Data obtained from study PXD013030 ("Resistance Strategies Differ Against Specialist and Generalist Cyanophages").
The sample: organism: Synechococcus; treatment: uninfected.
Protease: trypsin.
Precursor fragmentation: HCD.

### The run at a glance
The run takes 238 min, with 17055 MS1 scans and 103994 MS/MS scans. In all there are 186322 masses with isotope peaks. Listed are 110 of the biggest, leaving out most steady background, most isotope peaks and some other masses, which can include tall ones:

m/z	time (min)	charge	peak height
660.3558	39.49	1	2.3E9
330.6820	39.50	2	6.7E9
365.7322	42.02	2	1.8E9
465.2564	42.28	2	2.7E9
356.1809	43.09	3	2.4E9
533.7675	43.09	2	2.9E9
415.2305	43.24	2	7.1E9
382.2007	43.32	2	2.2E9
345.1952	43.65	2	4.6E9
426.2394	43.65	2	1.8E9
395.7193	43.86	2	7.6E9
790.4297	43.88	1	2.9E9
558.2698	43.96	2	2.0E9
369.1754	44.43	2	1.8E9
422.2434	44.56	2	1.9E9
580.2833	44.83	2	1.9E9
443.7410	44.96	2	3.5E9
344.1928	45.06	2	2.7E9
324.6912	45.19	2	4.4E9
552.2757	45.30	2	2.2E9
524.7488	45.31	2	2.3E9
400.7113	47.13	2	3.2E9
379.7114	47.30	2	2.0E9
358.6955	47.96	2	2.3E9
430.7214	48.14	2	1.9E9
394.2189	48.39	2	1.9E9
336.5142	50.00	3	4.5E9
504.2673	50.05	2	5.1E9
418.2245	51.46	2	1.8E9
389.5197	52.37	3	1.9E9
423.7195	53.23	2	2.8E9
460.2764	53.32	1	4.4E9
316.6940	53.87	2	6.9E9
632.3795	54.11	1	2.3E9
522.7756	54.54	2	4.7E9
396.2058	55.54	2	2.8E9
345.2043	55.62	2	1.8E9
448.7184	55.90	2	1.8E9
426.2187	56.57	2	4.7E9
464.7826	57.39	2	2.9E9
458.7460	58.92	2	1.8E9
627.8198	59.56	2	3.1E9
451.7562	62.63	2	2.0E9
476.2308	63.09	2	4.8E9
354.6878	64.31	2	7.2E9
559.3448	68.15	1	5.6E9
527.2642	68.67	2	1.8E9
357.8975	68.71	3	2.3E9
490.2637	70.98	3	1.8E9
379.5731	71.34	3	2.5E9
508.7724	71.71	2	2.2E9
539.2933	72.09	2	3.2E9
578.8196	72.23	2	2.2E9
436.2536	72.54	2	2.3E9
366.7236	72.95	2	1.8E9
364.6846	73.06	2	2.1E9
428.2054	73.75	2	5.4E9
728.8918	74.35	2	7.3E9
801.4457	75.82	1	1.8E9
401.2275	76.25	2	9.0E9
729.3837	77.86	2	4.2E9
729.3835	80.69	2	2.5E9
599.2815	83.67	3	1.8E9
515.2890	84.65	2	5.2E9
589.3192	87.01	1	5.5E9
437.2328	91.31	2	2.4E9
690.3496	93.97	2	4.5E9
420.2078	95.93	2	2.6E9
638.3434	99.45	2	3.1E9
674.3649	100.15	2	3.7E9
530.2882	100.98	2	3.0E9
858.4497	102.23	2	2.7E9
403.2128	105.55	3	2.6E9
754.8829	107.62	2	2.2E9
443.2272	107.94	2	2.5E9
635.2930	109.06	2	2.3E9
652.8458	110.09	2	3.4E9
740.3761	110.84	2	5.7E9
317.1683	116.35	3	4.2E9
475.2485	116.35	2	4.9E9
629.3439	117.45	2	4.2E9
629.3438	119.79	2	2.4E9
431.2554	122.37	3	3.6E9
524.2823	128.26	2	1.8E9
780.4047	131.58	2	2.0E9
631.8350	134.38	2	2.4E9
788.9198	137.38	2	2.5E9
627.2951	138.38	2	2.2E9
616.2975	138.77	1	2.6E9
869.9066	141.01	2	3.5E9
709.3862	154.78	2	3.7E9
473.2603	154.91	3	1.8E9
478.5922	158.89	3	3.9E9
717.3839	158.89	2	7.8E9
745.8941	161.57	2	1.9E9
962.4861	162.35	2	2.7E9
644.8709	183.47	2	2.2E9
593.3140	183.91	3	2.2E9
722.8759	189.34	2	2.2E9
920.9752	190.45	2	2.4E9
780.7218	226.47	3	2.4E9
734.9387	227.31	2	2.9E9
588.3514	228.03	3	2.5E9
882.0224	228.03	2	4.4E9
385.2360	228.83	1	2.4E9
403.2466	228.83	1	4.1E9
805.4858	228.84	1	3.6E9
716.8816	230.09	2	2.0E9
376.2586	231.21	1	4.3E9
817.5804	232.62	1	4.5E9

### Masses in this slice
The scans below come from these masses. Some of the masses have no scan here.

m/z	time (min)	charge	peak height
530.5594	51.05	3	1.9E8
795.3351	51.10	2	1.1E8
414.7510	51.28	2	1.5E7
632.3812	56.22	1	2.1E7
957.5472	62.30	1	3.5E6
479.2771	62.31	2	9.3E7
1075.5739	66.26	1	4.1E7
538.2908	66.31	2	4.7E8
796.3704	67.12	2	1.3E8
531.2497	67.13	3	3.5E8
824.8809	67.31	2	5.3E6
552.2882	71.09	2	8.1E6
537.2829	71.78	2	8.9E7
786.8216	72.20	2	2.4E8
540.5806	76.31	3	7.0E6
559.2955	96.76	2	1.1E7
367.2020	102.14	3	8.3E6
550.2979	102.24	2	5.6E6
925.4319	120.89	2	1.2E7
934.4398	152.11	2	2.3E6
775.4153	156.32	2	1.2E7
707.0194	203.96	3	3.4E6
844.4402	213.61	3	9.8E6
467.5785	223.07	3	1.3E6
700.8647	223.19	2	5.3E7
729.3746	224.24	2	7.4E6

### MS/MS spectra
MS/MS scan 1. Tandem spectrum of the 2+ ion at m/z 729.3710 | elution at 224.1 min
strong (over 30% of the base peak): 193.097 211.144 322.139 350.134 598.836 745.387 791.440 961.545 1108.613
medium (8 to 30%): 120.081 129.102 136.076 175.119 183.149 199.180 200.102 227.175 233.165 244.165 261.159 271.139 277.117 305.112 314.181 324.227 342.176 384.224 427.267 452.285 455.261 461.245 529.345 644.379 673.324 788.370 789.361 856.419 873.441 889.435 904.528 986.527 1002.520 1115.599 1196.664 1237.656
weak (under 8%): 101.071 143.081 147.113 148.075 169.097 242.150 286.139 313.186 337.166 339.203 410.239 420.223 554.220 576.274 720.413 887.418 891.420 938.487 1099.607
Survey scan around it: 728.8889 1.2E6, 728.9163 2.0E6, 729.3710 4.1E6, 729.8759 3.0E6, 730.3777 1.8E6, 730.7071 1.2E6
Proposed peptide: [Carbamidomethyl]-YEFGIFDQLIR
Est. probability: 85%
Competing matches: none close
Peaks accounted for:
Q immonium 101.071
F immonium 120.081
Y immonium 136.076
y1 175.119
a1 193.097
LI-CO internal 199.180
LI internal 227.175
IF-CO internal 233.165
QL internal 242.150
IF internal 261.159
EF internal 277.117
a2 322.139
b2 350.134
y4 529.345
b4 554.220
y6 791.440
y7 904.528
y8 961.545
y9 1108.613
y10 1237.656

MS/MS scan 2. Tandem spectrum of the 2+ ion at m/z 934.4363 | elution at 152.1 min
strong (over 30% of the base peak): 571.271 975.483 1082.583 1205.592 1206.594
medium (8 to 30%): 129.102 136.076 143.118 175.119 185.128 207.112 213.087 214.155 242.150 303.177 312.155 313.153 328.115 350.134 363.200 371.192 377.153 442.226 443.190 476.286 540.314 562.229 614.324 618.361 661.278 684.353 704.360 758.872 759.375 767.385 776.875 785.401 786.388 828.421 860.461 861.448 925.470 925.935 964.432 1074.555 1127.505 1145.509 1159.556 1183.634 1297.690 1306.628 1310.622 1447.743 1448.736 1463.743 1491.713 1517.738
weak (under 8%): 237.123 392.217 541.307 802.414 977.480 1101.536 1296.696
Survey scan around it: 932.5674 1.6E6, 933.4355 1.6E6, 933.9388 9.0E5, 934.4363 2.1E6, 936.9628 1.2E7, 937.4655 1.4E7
Proposed peptide: SFDPDVMVDNQAAISTR selected as M+2
Est. probability: 90%
Competing matches: none close
Peaks accounted for:
y1 175.119
a2 207.112
PDV internal 312.155
DPD internal 328.115
b3 350.134
y3 363.200
y4 476.286
y6 618.361
b6 661.278
y14 2+ 758.872
y14 2+ 13C 759.375
y8 860.461
y9 975.483
y10 1074.555
y11 1205.592
y11 13C 1206.594

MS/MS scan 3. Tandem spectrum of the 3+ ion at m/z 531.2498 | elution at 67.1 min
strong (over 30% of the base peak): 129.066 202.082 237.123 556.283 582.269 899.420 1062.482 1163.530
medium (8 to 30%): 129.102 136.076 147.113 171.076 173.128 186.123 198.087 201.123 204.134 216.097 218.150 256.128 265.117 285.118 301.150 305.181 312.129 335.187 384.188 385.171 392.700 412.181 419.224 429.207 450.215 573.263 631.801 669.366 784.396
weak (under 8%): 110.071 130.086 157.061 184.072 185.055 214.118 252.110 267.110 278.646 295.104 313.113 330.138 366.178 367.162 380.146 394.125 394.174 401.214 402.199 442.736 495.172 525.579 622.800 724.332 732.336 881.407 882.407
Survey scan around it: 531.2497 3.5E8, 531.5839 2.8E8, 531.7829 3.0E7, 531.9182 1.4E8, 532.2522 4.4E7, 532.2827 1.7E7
Proposed peptide: GASNVTYDDIHNTGK
Est. probability: 99%
Competing matches: none close
Peaks accounted for:
H immonium 110.071
b2 129.066
y1-H2O 129.102
y1-NH3 130.086
Y immonium 136.076
y1 147.113
VT-CO internal 173.128
SN-H2O internal 184.072
y2-H2O 186.123
b3-H2O 198.087
VT internal 201.123
SN internal 202.082
y2 204.134
NV internal 214.118
b3 216.097
TY-CO internal 237.123
HN internal 252.110
TY internal 265.117
y5 2+ 278.646
SNV internal 301.150
y3 305.181
b4-H2O 312.129
b4-NH3 313.113
b4 330.138
y6 2+ 335.187
DIH internal 366.178
TYD internal 380.146
y7-NH3 2+ 384.188
y7 2+ 392.700
YDD internal 394.125
y4-H2O 401.214
y4-NH3 402.199
b5-NH3 412.181
y4 419.224
b5 429.207
y8 2+ 450.215
TYDD internal 495.172
y5 556.283
y10-H2O 2+ 573.263
y10 2+ 582.269
y11-H2O 2+ 622.800
y11 2+ 631.801
y6 669.366
y13 2+ 732.336
y7 784.396
y8-H2O 881.407
y8-H2O 13C 882.407
y8 899.420
y9 1062.482
y10 1163.530

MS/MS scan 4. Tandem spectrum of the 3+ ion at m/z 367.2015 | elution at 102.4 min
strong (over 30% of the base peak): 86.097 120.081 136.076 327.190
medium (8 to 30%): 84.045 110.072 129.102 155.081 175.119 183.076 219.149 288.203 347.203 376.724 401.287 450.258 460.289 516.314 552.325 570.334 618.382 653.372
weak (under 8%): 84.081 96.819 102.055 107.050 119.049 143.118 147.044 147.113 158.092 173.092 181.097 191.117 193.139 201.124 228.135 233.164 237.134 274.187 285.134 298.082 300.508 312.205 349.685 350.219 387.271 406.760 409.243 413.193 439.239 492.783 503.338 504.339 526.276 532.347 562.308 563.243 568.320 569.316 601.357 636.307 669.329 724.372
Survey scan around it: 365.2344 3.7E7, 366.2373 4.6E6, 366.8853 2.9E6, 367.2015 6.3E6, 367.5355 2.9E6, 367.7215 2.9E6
Proposed peptide: EAFVHELVR
Est. probability: 99%
Competing matches: none close
Peaks accounted for:
E-H2O immonium 84.045
L/I immonium 86.097
a1 102.055
H immonium 110.072
F immonium 120.081
y1-NH3 158.092
a2 173.092
y1 175.119
b2-H2O 183.076
VH internal 237.134
y2 274.187
y7 3+ 300.508
y5 2+ 327.190
y6 2+ 376.724
y3 387.271
y7 2+ 450.258
y4 516.314
y5 653.372

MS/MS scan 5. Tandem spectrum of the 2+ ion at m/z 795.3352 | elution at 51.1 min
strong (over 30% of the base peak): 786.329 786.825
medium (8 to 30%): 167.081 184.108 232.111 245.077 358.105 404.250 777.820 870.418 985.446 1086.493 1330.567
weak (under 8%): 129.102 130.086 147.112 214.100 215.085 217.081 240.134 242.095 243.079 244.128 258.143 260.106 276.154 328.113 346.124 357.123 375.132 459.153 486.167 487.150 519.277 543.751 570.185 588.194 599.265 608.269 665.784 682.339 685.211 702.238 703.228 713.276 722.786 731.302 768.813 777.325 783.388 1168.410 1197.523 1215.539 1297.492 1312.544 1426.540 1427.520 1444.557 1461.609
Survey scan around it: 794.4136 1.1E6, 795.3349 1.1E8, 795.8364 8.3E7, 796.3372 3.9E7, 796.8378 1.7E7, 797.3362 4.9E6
Proposed peptide: QMDETDSTYDKEK
Est. probability: 99%
Competing matches: none close
Peaks accounted for:
y1-H2O 129.102
y1-NH3 130.086
y1 147.112
TD internal 217.081
a2 232.111
b2-H2O 242.095
b2-NH3 243.079
DK internal 244.128
DE internal 245.077
y2-H2O 258.143
b2 260.106
y2 276.154
DET-H2O internal 328.113
DET internal 346.124
b3-H2O 357.123
b3-NH3 358.105
b3 375.132
y3 404.250
b4-H2O 486.167
b4-NH3 487.150
y4 519.277
y9 2+ 543.751
b5-NH3 588.194
y10-H2O 2+ 599.265
y10 2+ 608.269
y11 2+ 665.784
y5 682.339
b6-H2O 702.238
b6-NH3 703.228
b12-H2O 2+ 713.276
y12-NH3 2+ 722.786
y12 2+ 731.302
y6 783.388
precursor-H2O 2+ 786.329
precursor-NH3 2+ 786.825
y7 870.418
y8 985.446
y9 1086.493
b10-H2O 1168.410
y10-H2O 1197.523
y10 1215.539
b11-NH3 1297.492
y11-H2O 1312.544
y11 1330.567
b12-NH3 1426.540
y12 1461.609

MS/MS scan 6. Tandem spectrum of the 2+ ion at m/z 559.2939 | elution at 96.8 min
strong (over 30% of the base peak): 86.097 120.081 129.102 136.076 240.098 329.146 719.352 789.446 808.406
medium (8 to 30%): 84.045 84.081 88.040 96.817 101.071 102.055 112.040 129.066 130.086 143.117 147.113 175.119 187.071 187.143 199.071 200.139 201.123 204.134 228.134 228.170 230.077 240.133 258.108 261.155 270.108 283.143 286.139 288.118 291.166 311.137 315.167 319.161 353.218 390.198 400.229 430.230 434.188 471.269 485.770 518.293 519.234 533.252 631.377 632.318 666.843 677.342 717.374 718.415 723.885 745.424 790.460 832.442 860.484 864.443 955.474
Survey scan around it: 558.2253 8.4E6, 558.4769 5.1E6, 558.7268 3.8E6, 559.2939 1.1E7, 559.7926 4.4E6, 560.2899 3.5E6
Proposed peptide: [Acetyl]-SQAASINIGSK
Est. probability: 99%
Competing matches: none close
Peaks accounted for:
Q-NH3 immonium 84.045
K-NH3 immonium 84.081
L/I immonium 86.097
Q immonium 101.071
a1 102.055
y1-H2O 129.102
y1-NH3 130.086
y1 147.113
b2-H2O 240.098
b2 258.108
y3 291.166
b3-H2O 311.137
SIN internal 315.167
b3 329.146
y10-H2O 2+ 485.770
y5 518.293
y6 631.377
y7 718.415
y8 789.446
y9 860.484

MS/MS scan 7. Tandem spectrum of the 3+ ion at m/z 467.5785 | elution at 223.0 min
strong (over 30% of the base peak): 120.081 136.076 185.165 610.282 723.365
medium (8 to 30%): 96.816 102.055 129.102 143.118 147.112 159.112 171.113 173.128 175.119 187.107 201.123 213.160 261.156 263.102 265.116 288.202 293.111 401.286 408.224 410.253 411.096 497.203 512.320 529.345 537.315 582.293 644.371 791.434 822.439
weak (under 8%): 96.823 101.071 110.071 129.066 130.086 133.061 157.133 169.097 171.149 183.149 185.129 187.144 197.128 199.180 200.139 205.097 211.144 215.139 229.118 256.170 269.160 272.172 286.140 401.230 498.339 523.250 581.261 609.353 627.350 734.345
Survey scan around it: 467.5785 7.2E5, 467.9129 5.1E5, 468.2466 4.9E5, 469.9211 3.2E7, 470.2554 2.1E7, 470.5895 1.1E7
Compared with scan 1, this peptide measures about 57.01 Da lighter. Recurring here: that scan's y1, y4 and y6. Shifted by that mass: that scan's b2 to 293.111, b4 to 497.203.
Proposed peptide: YEFGIFDQLIR
Est. probability: 99%
Competing matches: none close
Peaks accounted for:
Q immonium 101.071
E immonium 102.055
F immonium 120.081
Y immonium 136.076
GI-CO internal 143.118
GI internal 171.113
y1 175.119
FG internal 205.097
FD internal 263.102
a2 265.116
y2 288.202
b2 293.111
y3 401.286
b4 497.203
y4-NH3 512.320
y4 529.345
a5 582.293
b5 610.282
y5-NH3 627.350
y5 644.371
y6 791.434

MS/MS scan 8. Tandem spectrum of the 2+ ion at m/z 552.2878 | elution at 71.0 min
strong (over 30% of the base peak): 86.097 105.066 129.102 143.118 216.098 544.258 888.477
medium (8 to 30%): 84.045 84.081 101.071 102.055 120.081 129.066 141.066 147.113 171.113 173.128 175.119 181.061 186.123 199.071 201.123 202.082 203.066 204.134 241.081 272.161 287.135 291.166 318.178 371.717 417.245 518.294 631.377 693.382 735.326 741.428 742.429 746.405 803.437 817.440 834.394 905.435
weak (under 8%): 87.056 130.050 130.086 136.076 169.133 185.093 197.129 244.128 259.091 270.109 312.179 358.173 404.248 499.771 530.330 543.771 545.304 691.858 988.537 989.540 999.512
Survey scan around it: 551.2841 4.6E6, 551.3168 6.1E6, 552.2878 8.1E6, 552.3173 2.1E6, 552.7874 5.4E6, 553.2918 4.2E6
Relative to scan 6, the neutral mass is about 14.01 Da lighter. The peaks in common include that scan's y1, y3, y5 and y6.
Proposed peptide: SQAAS[Formyl]INIGSK
Est. probability: 90%
Competing matches: none close
Peaks accounted for:
Q-NH3 immonium 84.045
K-NH3 immonium 84.081
L/I immonium 86.097
N immonium 87.056
Q immonium 101.071
y1-H2O 129.102
y1-NH3 130.086
y1 147.113
b2-NH3 199.071
b2 216.098
b3-NH3 270.109
b3 287.135
y3 291.166
b4 358.173
y4 404.248
y10-H2O 2+ 499.771
y5 518.294
precursor-NH3 2+ 543.771
y6 631.377
y7 746.405
y8 817.440
y9 888.477
y10-NH3 999.512

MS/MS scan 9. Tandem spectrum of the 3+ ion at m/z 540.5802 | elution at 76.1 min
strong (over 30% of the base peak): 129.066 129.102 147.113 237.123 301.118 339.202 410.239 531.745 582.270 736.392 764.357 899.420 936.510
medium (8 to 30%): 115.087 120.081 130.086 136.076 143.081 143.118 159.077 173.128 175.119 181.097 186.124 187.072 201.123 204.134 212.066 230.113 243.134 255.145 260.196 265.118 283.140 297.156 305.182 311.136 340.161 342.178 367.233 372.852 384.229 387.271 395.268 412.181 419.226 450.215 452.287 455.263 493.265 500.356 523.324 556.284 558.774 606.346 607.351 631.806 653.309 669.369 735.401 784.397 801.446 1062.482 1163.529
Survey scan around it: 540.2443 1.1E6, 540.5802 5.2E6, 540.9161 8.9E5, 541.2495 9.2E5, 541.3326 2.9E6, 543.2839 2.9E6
Against scan 3, this peptide measures about 27.99 Da heavier. The peaks in common include that scan's y6, y7, y8, y8 2+, y9, y10, y10 2+ and y11 2+.
Proposed peptide: GAS[Formyl]NVTYDDIHNTGK
Est. probability: 85%
Competing matches: none close
Peaks accounted for:
b2 129.066
y1-H2O 129.102
y1-NH3 130.086
Y immonium 136.076
y1 147.113
y2-H2O 186.124
y2 204.134
y3 305.182
y4 419.226
y8 2+ 450.215
y9 2+ 531.745
y5 556.284
y10 2+ 582.270
y11 2+ 631.806
y6 669.369
y7 784.397
y8 899.420
y9 1062.482
y10 1163.529

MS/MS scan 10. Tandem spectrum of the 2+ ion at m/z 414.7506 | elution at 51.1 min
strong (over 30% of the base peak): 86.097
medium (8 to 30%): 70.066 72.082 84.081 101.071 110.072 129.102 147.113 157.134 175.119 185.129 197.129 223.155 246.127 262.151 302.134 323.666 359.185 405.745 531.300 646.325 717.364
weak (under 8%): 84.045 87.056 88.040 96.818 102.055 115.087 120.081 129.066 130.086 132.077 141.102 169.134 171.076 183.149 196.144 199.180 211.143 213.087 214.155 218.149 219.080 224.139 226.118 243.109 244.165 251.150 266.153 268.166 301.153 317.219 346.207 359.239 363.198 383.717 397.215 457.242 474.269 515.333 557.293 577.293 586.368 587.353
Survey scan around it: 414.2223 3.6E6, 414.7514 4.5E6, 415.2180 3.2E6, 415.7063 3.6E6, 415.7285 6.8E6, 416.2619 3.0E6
Proposed peptide: QLLQAQK
Est. probability: 70%
Competing matches: none close
Peaks accounted for:
Q-NH3 immonium 84.045
K-NH3 immonium 84.081
L/I immonium 86.097
a1 101.071
y1-H2O 129.102
y1-NH3 130.086
y1 147.113
a2 214.155
b2-H2O 224.139
y3 346.207
precursor-H2O 2+ 405.745
y4-NH3 457.242
y4 474.269
y5 587.353

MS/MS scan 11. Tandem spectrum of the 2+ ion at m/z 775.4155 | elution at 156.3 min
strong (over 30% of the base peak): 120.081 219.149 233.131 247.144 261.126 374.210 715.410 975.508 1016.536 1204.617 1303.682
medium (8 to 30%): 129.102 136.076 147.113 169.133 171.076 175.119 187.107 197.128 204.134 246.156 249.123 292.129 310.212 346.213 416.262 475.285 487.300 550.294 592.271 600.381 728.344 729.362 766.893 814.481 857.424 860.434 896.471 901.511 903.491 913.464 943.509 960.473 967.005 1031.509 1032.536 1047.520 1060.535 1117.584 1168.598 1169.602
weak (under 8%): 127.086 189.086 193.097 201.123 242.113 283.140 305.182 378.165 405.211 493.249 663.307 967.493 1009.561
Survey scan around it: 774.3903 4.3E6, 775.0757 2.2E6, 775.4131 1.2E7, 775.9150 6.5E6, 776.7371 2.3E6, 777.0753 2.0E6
Proposed peptide: VFVSTDSVDIAAVAR
Est. probability: 99%
Competing matches: none close
Peaks accounted for:
F immonium 120.081
ST-H2O internal 171.076
y1 175.119
VS internal 187.107
ST internal 189.086
a2 219.149
y2 246.156
b2 247.144
b3 346.213
y4 416.262
y5 487.300
y11-H2O 2+ 550.294
y6 600.381
y7 715.410
y8 814.481
y9 901.511
y10 1016.536
y11 1117.584
y12 1204.617
y13 1303.682

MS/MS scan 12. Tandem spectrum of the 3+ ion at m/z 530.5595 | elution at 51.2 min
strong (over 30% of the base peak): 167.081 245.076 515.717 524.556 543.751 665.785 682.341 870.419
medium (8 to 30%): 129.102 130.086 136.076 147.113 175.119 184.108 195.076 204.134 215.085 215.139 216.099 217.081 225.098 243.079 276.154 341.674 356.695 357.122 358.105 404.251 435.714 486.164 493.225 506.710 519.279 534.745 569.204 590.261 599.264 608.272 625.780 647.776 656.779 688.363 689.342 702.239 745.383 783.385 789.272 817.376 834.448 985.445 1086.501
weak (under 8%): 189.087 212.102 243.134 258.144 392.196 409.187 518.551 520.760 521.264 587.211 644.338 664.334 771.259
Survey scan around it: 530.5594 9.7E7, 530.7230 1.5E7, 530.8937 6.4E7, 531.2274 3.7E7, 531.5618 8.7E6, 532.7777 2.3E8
Same neutral mass as scan 5, in a different charge state and at about the same time. Recurring here: scan 5's y5, y6, y7, y8, y9, y9 2+, y10 2+ and y11 2+.
Proposed peptide: QMDETDSTYDKEK
Est. probability: 99%
Competing matches: none close
Peaks accounted for:
y1-H2O 129.102
y1-NH3 130.086
Y immonium 136.076
y1 147.113
ST internal 189.087
TD internal 217.081
b2-NH3 243.079
DE internal 245.076
y2-H2O 258.144
y2 276.154
y5 2+ 341.674
b3-H2O 357.122
b3-NH3 358.105
y6 2+ 392.196
y3 404.251
y7 2+ 435.714
b4-H2O 486.164
y8 2+ 493.225
y4 519.279
precursor-H2O 3+ 524.556
y9-H2O 2+ 534.745
y9 2+ 543.751
b5-H2O 587.211
y10-H2O 2+ 599.264
y10 2+ 608.272
y11-H2O 2+ 656.779
y5-H2O 664.334
y11 2+ 665.785
y5 682.341
b6-H2O 702.239
y6 783.385
b7-H2O 789.272
y7 870.419
y8 985.445
y9 1086.501

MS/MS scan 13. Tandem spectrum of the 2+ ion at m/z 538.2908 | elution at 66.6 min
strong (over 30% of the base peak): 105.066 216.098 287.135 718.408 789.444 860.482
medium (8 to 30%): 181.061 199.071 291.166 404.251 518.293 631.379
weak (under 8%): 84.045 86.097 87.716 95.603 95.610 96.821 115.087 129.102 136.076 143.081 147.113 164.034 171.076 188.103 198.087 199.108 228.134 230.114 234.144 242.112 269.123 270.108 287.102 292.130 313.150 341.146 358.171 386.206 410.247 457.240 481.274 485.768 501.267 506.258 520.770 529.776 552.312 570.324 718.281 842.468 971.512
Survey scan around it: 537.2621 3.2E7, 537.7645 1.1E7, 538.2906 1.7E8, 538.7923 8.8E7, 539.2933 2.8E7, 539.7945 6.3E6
Compared with scan 8, this peptide measures about 27.99 Da lighter. Shared peaks include scan 8's b2, b3, b4, y1, y3, y4, y5 and y6. Moved by the same mass: scan 8's y7 to 718.408, y8 to 789.444, y9 to 860.482.
Proposed peptide: SQAASINIGSK
Est. probability: 99%
Competing matches: none close
Peaks accounted for:
Q-NH3 immonium 84.045
L/I immonium 86.097
AA-CO internal 115.087
y1-H2O 129.102
AA internal 143.081
y1 147.113
a2 188.103
b2-H2O 198.087
b2-NH3 199.071
b2 216.098
IN internal 228.134
AAS internal 230.114
y2 234.144
b3-H2O 269.123
b3-NH3 270.108
b3 287.135
y3 291.166
b4-NH3 341.146
b4 358.171
ASIN internal 386.206
y4 404.251
y10-H2O 2+ 485.768
y5-NH3 501.267
y5 518.293
precursor-NH3 2+ 529.776
y6 631.379
y7 718.408
y8 789.444
y9-H2O 842.468
y9 860.482
y10-NH3 971.512

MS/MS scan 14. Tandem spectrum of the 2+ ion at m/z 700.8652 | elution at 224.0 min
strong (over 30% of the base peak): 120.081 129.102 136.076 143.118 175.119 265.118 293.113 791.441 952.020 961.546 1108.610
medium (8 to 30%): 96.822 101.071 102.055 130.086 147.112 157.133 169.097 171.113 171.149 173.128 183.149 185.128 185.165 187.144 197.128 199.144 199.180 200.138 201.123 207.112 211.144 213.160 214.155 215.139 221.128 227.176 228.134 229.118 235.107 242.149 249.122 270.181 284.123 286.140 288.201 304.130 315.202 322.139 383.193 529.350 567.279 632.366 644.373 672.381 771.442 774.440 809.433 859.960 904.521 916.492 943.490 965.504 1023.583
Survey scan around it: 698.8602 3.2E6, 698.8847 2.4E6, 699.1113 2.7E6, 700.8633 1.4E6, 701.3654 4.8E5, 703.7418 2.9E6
The same neutral mass as scan 7, in a different charge state. Shared peaks include that scan's b2, y1, y2, y4, y5 and y6.
Proposed peptide: YEFGIFDQLIR
Est. probability: 99%
Competing matches: none close
Peaks accounted for:
Q immonium 101.071
E immonium 102.055
F immonium 120.081
Y immonium 136.076
GI-CO internal 143.118
GI internal 171.113
y1 175.119
LI-CO internal 199.180
QL-CO internal 214.155
LI internal 227.176
QL internal 242.149
a2 265.118
y2 288.201
b2 293.113
y4 529.350
y5 644.373
y6 791.441
y7 904.521
y8 961.546
y9 1108.610

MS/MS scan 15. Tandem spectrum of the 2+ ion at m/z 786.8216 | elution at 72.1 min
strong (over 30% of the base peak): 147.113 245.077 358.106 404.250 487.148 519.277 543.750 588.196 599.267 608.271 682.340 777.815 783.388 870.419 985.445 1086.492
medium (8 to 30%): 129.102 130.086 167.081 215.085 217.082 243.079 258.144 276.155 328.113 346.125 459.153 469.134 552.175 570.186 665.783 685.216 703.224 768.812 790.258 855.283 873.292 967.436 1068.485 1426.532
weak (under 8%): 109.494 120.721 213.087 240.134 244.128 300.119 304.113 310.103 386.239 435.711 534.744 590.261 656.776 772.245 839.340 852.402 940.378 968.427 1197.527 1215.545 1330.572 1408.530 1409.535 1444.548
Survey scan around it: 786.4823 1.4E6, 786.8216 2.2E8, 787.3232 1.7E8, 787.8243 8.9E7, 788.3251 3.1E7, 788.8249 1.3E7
Relative to scan 5, this peptide measures about 17.03 Da lighter. Shared peaks include scan 5's y7, y8, y9, y9 2+, y10, y10 2+, y11 and y11 2+. Moved by the same mass: that scan's b2 to 243.079, b3 to 358.106.
Proposed peptide: [Gln->pyro-Glu]-QMDETDSTYDKEK
Est. probability: 99%
Competing matches: none close
Peaks accounted for:
y1-H2O 129.102
y1-NH3 130.086
y1 147.113
a2 215.085
TD internal 217.082
b2 243.079
DK internal 244.128
DE internal 245.077
y2-H2O 258.144
y2 276.155
TDS internal 304.113
DET-H2O internal 328.113
DET internal 346.125
b3 358.106
y3-H2O 386.239
y3 404.250
y7 2+ 435.711
a4 459.153
b4-H2O 469.134
b4 487.148
y4 519.277
y9-H2O 2+ 534.744
y9 2+ 543.750
b5-H2O 570.186
b5 588.196
y10-H2O 2+ 599.267
y10 2+ 608.271
y11-H2O 2+ 656.776
y11 2+ 665.783
y5 682.340
b6-H2O 685.216
b6 703.224
b7-H2O 772.245
precursor-H2O 2+ 777.815
y6 783.388
b7 790.258
y7-H2O 852.402
y7 870.419
b8-H2O 873.292
y8-H2O 967.436
y8-NH3 968.427
y8 985.445
y9-H2O 1068.485
y9 1086.492
y10-H2O 1197.527
y10 1215.545
y11 1330.572
b12-H2O 1408.530
b12-H2O 13C 1409.535
b12 1426.532

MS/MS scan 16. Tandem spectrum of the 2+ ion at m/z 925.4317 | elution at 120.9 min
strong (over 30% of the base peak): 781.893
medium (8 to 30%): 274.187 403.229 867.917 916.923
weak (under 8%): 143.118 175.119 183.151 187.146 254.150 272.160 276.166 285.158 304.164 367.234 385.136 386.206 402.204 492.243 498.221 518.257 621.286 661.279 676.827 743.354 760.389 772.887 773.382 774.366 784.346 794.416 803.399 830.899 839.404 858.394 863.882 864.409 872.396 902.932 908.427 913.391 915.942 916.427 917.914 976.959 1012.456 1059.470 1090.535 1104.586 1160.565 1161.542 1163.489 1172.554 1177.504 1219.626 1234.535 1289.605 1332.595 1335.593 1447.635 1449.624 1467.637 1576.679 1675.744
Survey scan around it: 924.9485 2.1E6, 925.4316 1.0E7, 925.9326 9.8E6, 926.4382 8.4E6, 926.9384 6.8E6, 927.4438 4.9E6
Proposed peptide: DGDPIYLSADREDEVR
Est. probability: 99%
Competing matches: none close
Peaks accounted for:
y1 175.119
LSA-H2O internal 254.150
LSA internal 272.160
y2 274.187
b4 385.136
y3-NH3 386.206
y3 403.229
b5 498.221
y4 518.257
b6 661.279
y11 2+ 676.827
y13-H2O 2+ 772.887
y13-NH3 2+ 773.382
b7 774.366
y13 2+ 781.893
y6 803.399
y14-NH3 2+ 830.899
y14 2+ 839.404
y15 2+ 867.917
precursor-H2O 2+ 916.427
precursor-NH3 2+ 916.923
y9-NH3 1059.470
y10-NH3 1172.554
b12 1332.595
b13 1447.635
b14 1576.679
b15 1675.744

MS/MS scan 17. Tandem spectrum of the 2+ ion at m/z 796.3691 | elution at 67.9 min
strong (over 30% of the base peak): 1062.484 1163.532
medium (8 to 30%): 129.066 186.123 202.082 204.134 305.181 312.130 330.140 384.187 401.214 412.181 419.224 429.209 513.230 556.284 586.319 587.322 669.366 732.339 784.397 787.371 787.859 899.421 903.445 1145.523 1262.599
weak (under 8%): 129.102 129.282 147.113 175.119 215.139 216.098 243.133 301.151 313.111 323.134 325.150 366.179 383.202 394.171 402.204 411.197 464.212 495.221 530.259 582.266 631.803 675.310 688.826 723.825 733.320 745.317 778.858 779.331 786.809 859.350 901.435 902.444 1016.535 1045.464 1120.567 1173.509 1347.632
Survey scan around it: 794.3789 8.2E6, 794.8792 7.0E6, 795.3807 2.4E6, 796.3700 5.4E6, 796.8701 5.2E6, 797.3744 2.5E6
Same neutral mass as scan 3, in a different charge state. The peaks in common include scan 3's y6, y7, y8, y9, y10, y10 2+, y11 2+ and y13 2+.
Proposed peptide: GASNVTYDDIHNTGK
Est. probability: 99%
Competing matches: none close
Peaks accounted for:
b2 129.066
y1-H2O 129.102
y1 147.113
y2-H2O 186.123
SN internal 202.082
y2 204.134
b3 216.098
SNV internal 301.151
y3 305.181
b4-H2O 312.130
b4-NH3 313.111
b4 330.140
DIH internal 366.179
y7-NH3 2+ 384.187
y4-H2O 401.214
b5-H2O 411.197
b5-NH3 412.181
y4 419.224
b5 429.209
b6-NH3 513.230
b6 530.259
y5 556.284
y10 2+ 582.266
y11 2+ 631.803
y6 669.366
b7-H2O 675.310
y12 2+ 688.826
y13-NH3 2+ 723.825
y13 2+ 732.339
y7 784.397
precursor-H2O 2+ 787.371
precursor-NH3 2+ 787.859
y8 899.421
y9-NH3 1045.464
y9 1062.484
y10-H2O 1145.523
y10 1163.532
b11 1173.509
y11 1262.599

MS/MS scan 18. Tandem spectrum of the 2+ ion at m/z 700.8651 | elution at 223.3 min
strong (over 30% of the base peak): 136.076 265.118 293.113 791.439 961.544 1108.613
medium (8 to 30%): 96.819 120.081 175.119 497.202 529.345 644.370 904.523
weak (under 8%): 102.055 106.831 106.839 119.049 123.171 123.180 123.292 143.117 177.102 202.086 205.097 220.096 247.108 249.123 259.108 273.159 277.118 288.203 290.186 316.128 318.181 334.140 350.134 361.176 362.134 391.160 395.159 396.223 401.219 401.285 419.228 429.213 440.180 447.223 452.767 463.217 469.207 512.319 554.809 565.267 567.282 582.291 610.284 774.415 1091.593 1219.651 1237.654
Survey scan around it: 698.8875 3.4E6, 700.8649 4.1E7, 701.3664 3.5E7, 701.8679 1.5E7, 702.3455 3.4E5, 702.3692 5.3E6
Same precursor as scan 14. The peaks in common include that scan's y1, y2, y4, y5, y6, y7, y8 and y9.
Proposed peptide: YEFGIFDQLIR
Est. probability: 99%
Competing matches: none close
Peaks accounted for:
E immonium 102.055
F immonium 120.081
Y immonium 136.076
y1 175.119
FG-CO internal 177.102
FG internal 205.097
EF-CO internal 249.123
EF-H2O internal 259.108
a2 265.118
EF internal 277.118
y2 288.203
b2 293.113
EFG-H2O internal 316.128
FGI internal 318.181
EFG internal 334.140
FDQ internal 391.160
y6 2+ 396.223
y3 401.285
b3 440.180
EFGI internal 447.223
y7 2+ 452.767
a4 469.207
b4 497.202
y4-NH3 512.319
y4 529.345
y9 2+ 554.809
a5 582.291
b5 610.284
y5 644.370
y6-NH3 774.415
y6 791.439
y7 904.523
y8 961.544
y9-NH3 1091.593
y9 1108.613
y10-H2O 1219.651
y10 1237.654

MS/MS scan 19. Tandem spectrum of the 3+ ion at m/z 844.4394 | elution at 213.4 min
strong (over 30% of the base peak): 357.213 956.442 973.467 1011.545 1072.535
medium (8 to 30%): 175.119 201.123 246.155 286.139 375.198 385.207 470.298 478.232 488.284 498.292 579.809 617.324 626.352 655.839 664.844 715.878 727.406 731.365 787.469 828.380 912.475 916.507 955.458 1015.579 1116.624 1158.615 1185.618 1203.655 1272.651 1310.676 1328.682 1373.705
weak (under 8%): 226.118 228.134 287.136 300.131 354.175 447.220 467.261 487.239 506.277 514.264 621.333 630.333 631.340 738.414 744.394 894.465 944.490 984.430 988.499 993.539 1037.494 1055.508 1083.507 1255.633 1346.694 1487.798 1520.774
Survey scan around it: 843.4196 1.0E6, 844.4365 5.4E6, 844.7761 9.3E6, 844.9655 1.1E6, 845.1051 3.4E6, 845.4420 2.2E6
Proposed peptide: LGDVIQTGQVFTSLVQNNELEAR
Est. probability: 99%
Competing matches: none close
Peaks accounted for:
y1 175.119
SL internal 201.123
QV internal 228.134
y2 246.155
b3 286.139
QTG internal 287.136
a4 357.213
y3 375.198
b4 385.207
a5 470.298
y8-H2O 2+ 478.232
y8 2+ 487.239
y4 488.284
b5 498.292
y5 617.324
b6 626.352
b7 727.406
y6 731.365
y7-NH3 828.380
b9-H2O 894.465
b9 912.475
y17-H2O 2+ 944.490
y8-H2O 955.458
y8-NH3 956.442
y8 973.467
b10-H2O 993.539
b10 1011.545
y9-NH3 1055.508
y9 1072.535
b11 1158.615
y10 1185.618
y11-NH3 1255.633
y11 1272.651
b13-H2O 1328.682
b13 1346.694
y12 1373.705
y13 1520.774

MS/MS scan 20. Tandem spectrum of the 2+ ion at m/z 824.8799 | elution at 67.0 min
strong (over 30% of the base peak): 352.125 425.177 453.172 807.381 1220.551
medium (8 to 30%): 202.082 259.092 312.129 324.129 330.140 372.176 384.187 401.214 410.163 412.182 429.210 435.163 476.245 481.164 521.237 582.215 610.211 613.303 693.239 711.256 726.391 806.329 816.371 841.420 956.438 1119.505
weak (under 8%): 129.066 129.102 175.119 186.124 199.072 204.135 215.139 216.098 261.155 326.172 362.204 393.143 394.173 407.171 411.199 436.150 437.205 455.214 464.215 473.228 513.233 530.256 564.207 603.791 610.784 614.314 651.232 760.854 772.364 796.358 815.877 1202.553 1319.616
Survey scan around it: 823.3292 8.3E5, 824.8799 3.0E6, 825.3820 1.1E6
Proposed peptide: unknown

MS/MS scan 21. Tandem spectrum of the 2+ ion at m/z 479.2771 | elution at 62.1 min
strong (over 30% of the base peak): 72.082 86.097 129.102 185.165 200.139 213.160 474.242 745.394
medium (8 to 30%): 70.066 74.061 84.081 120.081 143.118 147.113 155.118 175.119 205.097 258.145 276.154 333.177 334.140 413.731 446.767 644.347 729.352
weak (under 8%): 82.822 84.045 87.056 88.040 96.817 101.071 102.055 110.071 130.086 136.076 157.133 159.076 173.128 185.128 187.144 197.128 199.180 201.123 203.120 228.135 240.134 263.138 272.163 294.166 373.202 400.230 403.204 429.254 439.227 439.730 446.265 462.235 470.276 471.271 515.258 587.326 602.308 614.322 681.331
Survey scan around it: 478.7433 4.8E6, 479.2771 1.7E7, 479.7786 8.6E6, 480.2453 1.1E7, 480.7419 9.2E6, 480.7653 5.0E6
Proposed peptide: LVTGIANNR
Est. probability: 99%
Competing matches: none close
Peaks accounted for:
V immonium 72.082
T immonium 74.061
L/I immonium 86.097
N immonium 87.056
IA-CO internal 157.133
TG internal 159.076
VT-CO internal 173.128
y1 175.119
IA internal 185.128
a2 185.165
VT internal 201.123
b2 213.160
VTG-H2O internal 240.134
VTG internal 258.145
y5 2+ 294.166
y7 2+ 373.202
y3 403.204
y8-H2O 2+ 413.731
precursor-H2O 2+ 470.276
y4 474.242
y5 587.326
y6 644.347
y7 745.394

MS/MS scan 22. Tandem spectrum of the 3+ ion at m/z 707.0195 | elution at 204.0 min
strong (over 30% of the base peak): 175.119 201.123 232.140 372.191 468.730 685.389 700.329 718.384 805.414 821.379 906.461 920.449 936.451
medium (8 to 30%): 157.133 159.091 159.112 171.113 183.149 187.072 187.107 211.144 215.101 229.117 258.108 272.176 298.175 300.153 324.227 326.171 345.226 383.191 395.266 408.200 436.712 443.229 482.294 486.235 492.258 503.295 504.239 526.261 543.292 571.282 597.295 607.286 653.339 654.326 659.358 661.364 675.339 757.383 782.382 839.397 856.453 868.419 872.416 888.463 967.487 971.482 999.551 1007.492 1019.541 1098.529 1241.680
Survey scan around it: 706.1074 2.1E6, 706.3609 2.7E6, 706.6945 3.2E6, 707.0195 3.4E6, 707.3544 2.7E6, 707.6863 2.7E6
Proposed peptide: DIPIIASAM[Oxidation]DGVVDVDM[Oxidation]AVR
Est. probability: 90%
Competing matches: none close
Peaks accounted for:
y1 175.119
a2 201.123
b2 229.117
a3 298.175
IPI internal 324.227
b3 326.171
y3 345.226
PIIA internal 395.266
PIIAS internal 482.294
y4 492.258
y5 607.286
y7-CH4SO 757.383
y7 821.379
y8-CH4SO 856.453
y8 920.449

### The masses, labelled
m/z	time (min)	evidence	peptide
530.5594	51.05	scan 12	QMDETDSTYDKEK
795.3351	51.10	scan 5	QMDETDSTYDKEK
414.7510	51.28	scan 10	QLLQAQK (uncertain)
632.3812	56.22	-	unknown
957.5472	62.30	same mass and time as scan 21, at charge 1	LVTGIANNR
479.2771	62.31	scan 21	LVTGIANNR
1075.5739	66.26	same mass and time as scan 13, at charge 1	SQAASINIGSK
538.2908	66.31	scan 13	SQAASINIGSK
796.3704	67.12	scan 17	GASNVTYDDIHNTGK
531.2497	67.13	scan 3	GASNVTYDDIHNTGK
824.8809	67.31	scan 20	unknown
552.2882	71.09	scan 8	SQAAS[Formyl]INIGSK
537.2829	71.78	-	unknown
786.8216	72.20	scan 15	[Gln->pyro-Glu]-QMDETDSTYDKEK
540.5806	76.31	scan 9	GAS[Formyl]NVTYDDIHNTGK
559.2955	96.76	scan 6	[Acetyl]-SQAASINIGSK
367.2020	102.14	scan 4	EAFVHELVR
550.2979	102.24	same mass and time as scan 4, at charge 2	EAFVHELVR
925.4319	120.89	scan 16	DGDPIYLSADREDEVR
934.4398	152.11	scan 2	SFDPDVMVDNQAAISTR selected as M+2
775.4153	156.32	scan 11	VFVSTDSVDIAAVAR
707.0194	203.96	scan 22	DIPIIASAM[Oxidation]DGVVDVDM[Oxidation]AVR
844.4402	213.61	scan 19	LGDVIQTGQVFTSLVQNNELEAR
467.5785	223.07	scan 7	YEFGIFDQLIR
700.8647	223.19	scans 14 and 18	YEFGIFDQLIR
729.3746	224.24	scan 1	[Carbamidomethyl]-YEFGIFDQLIR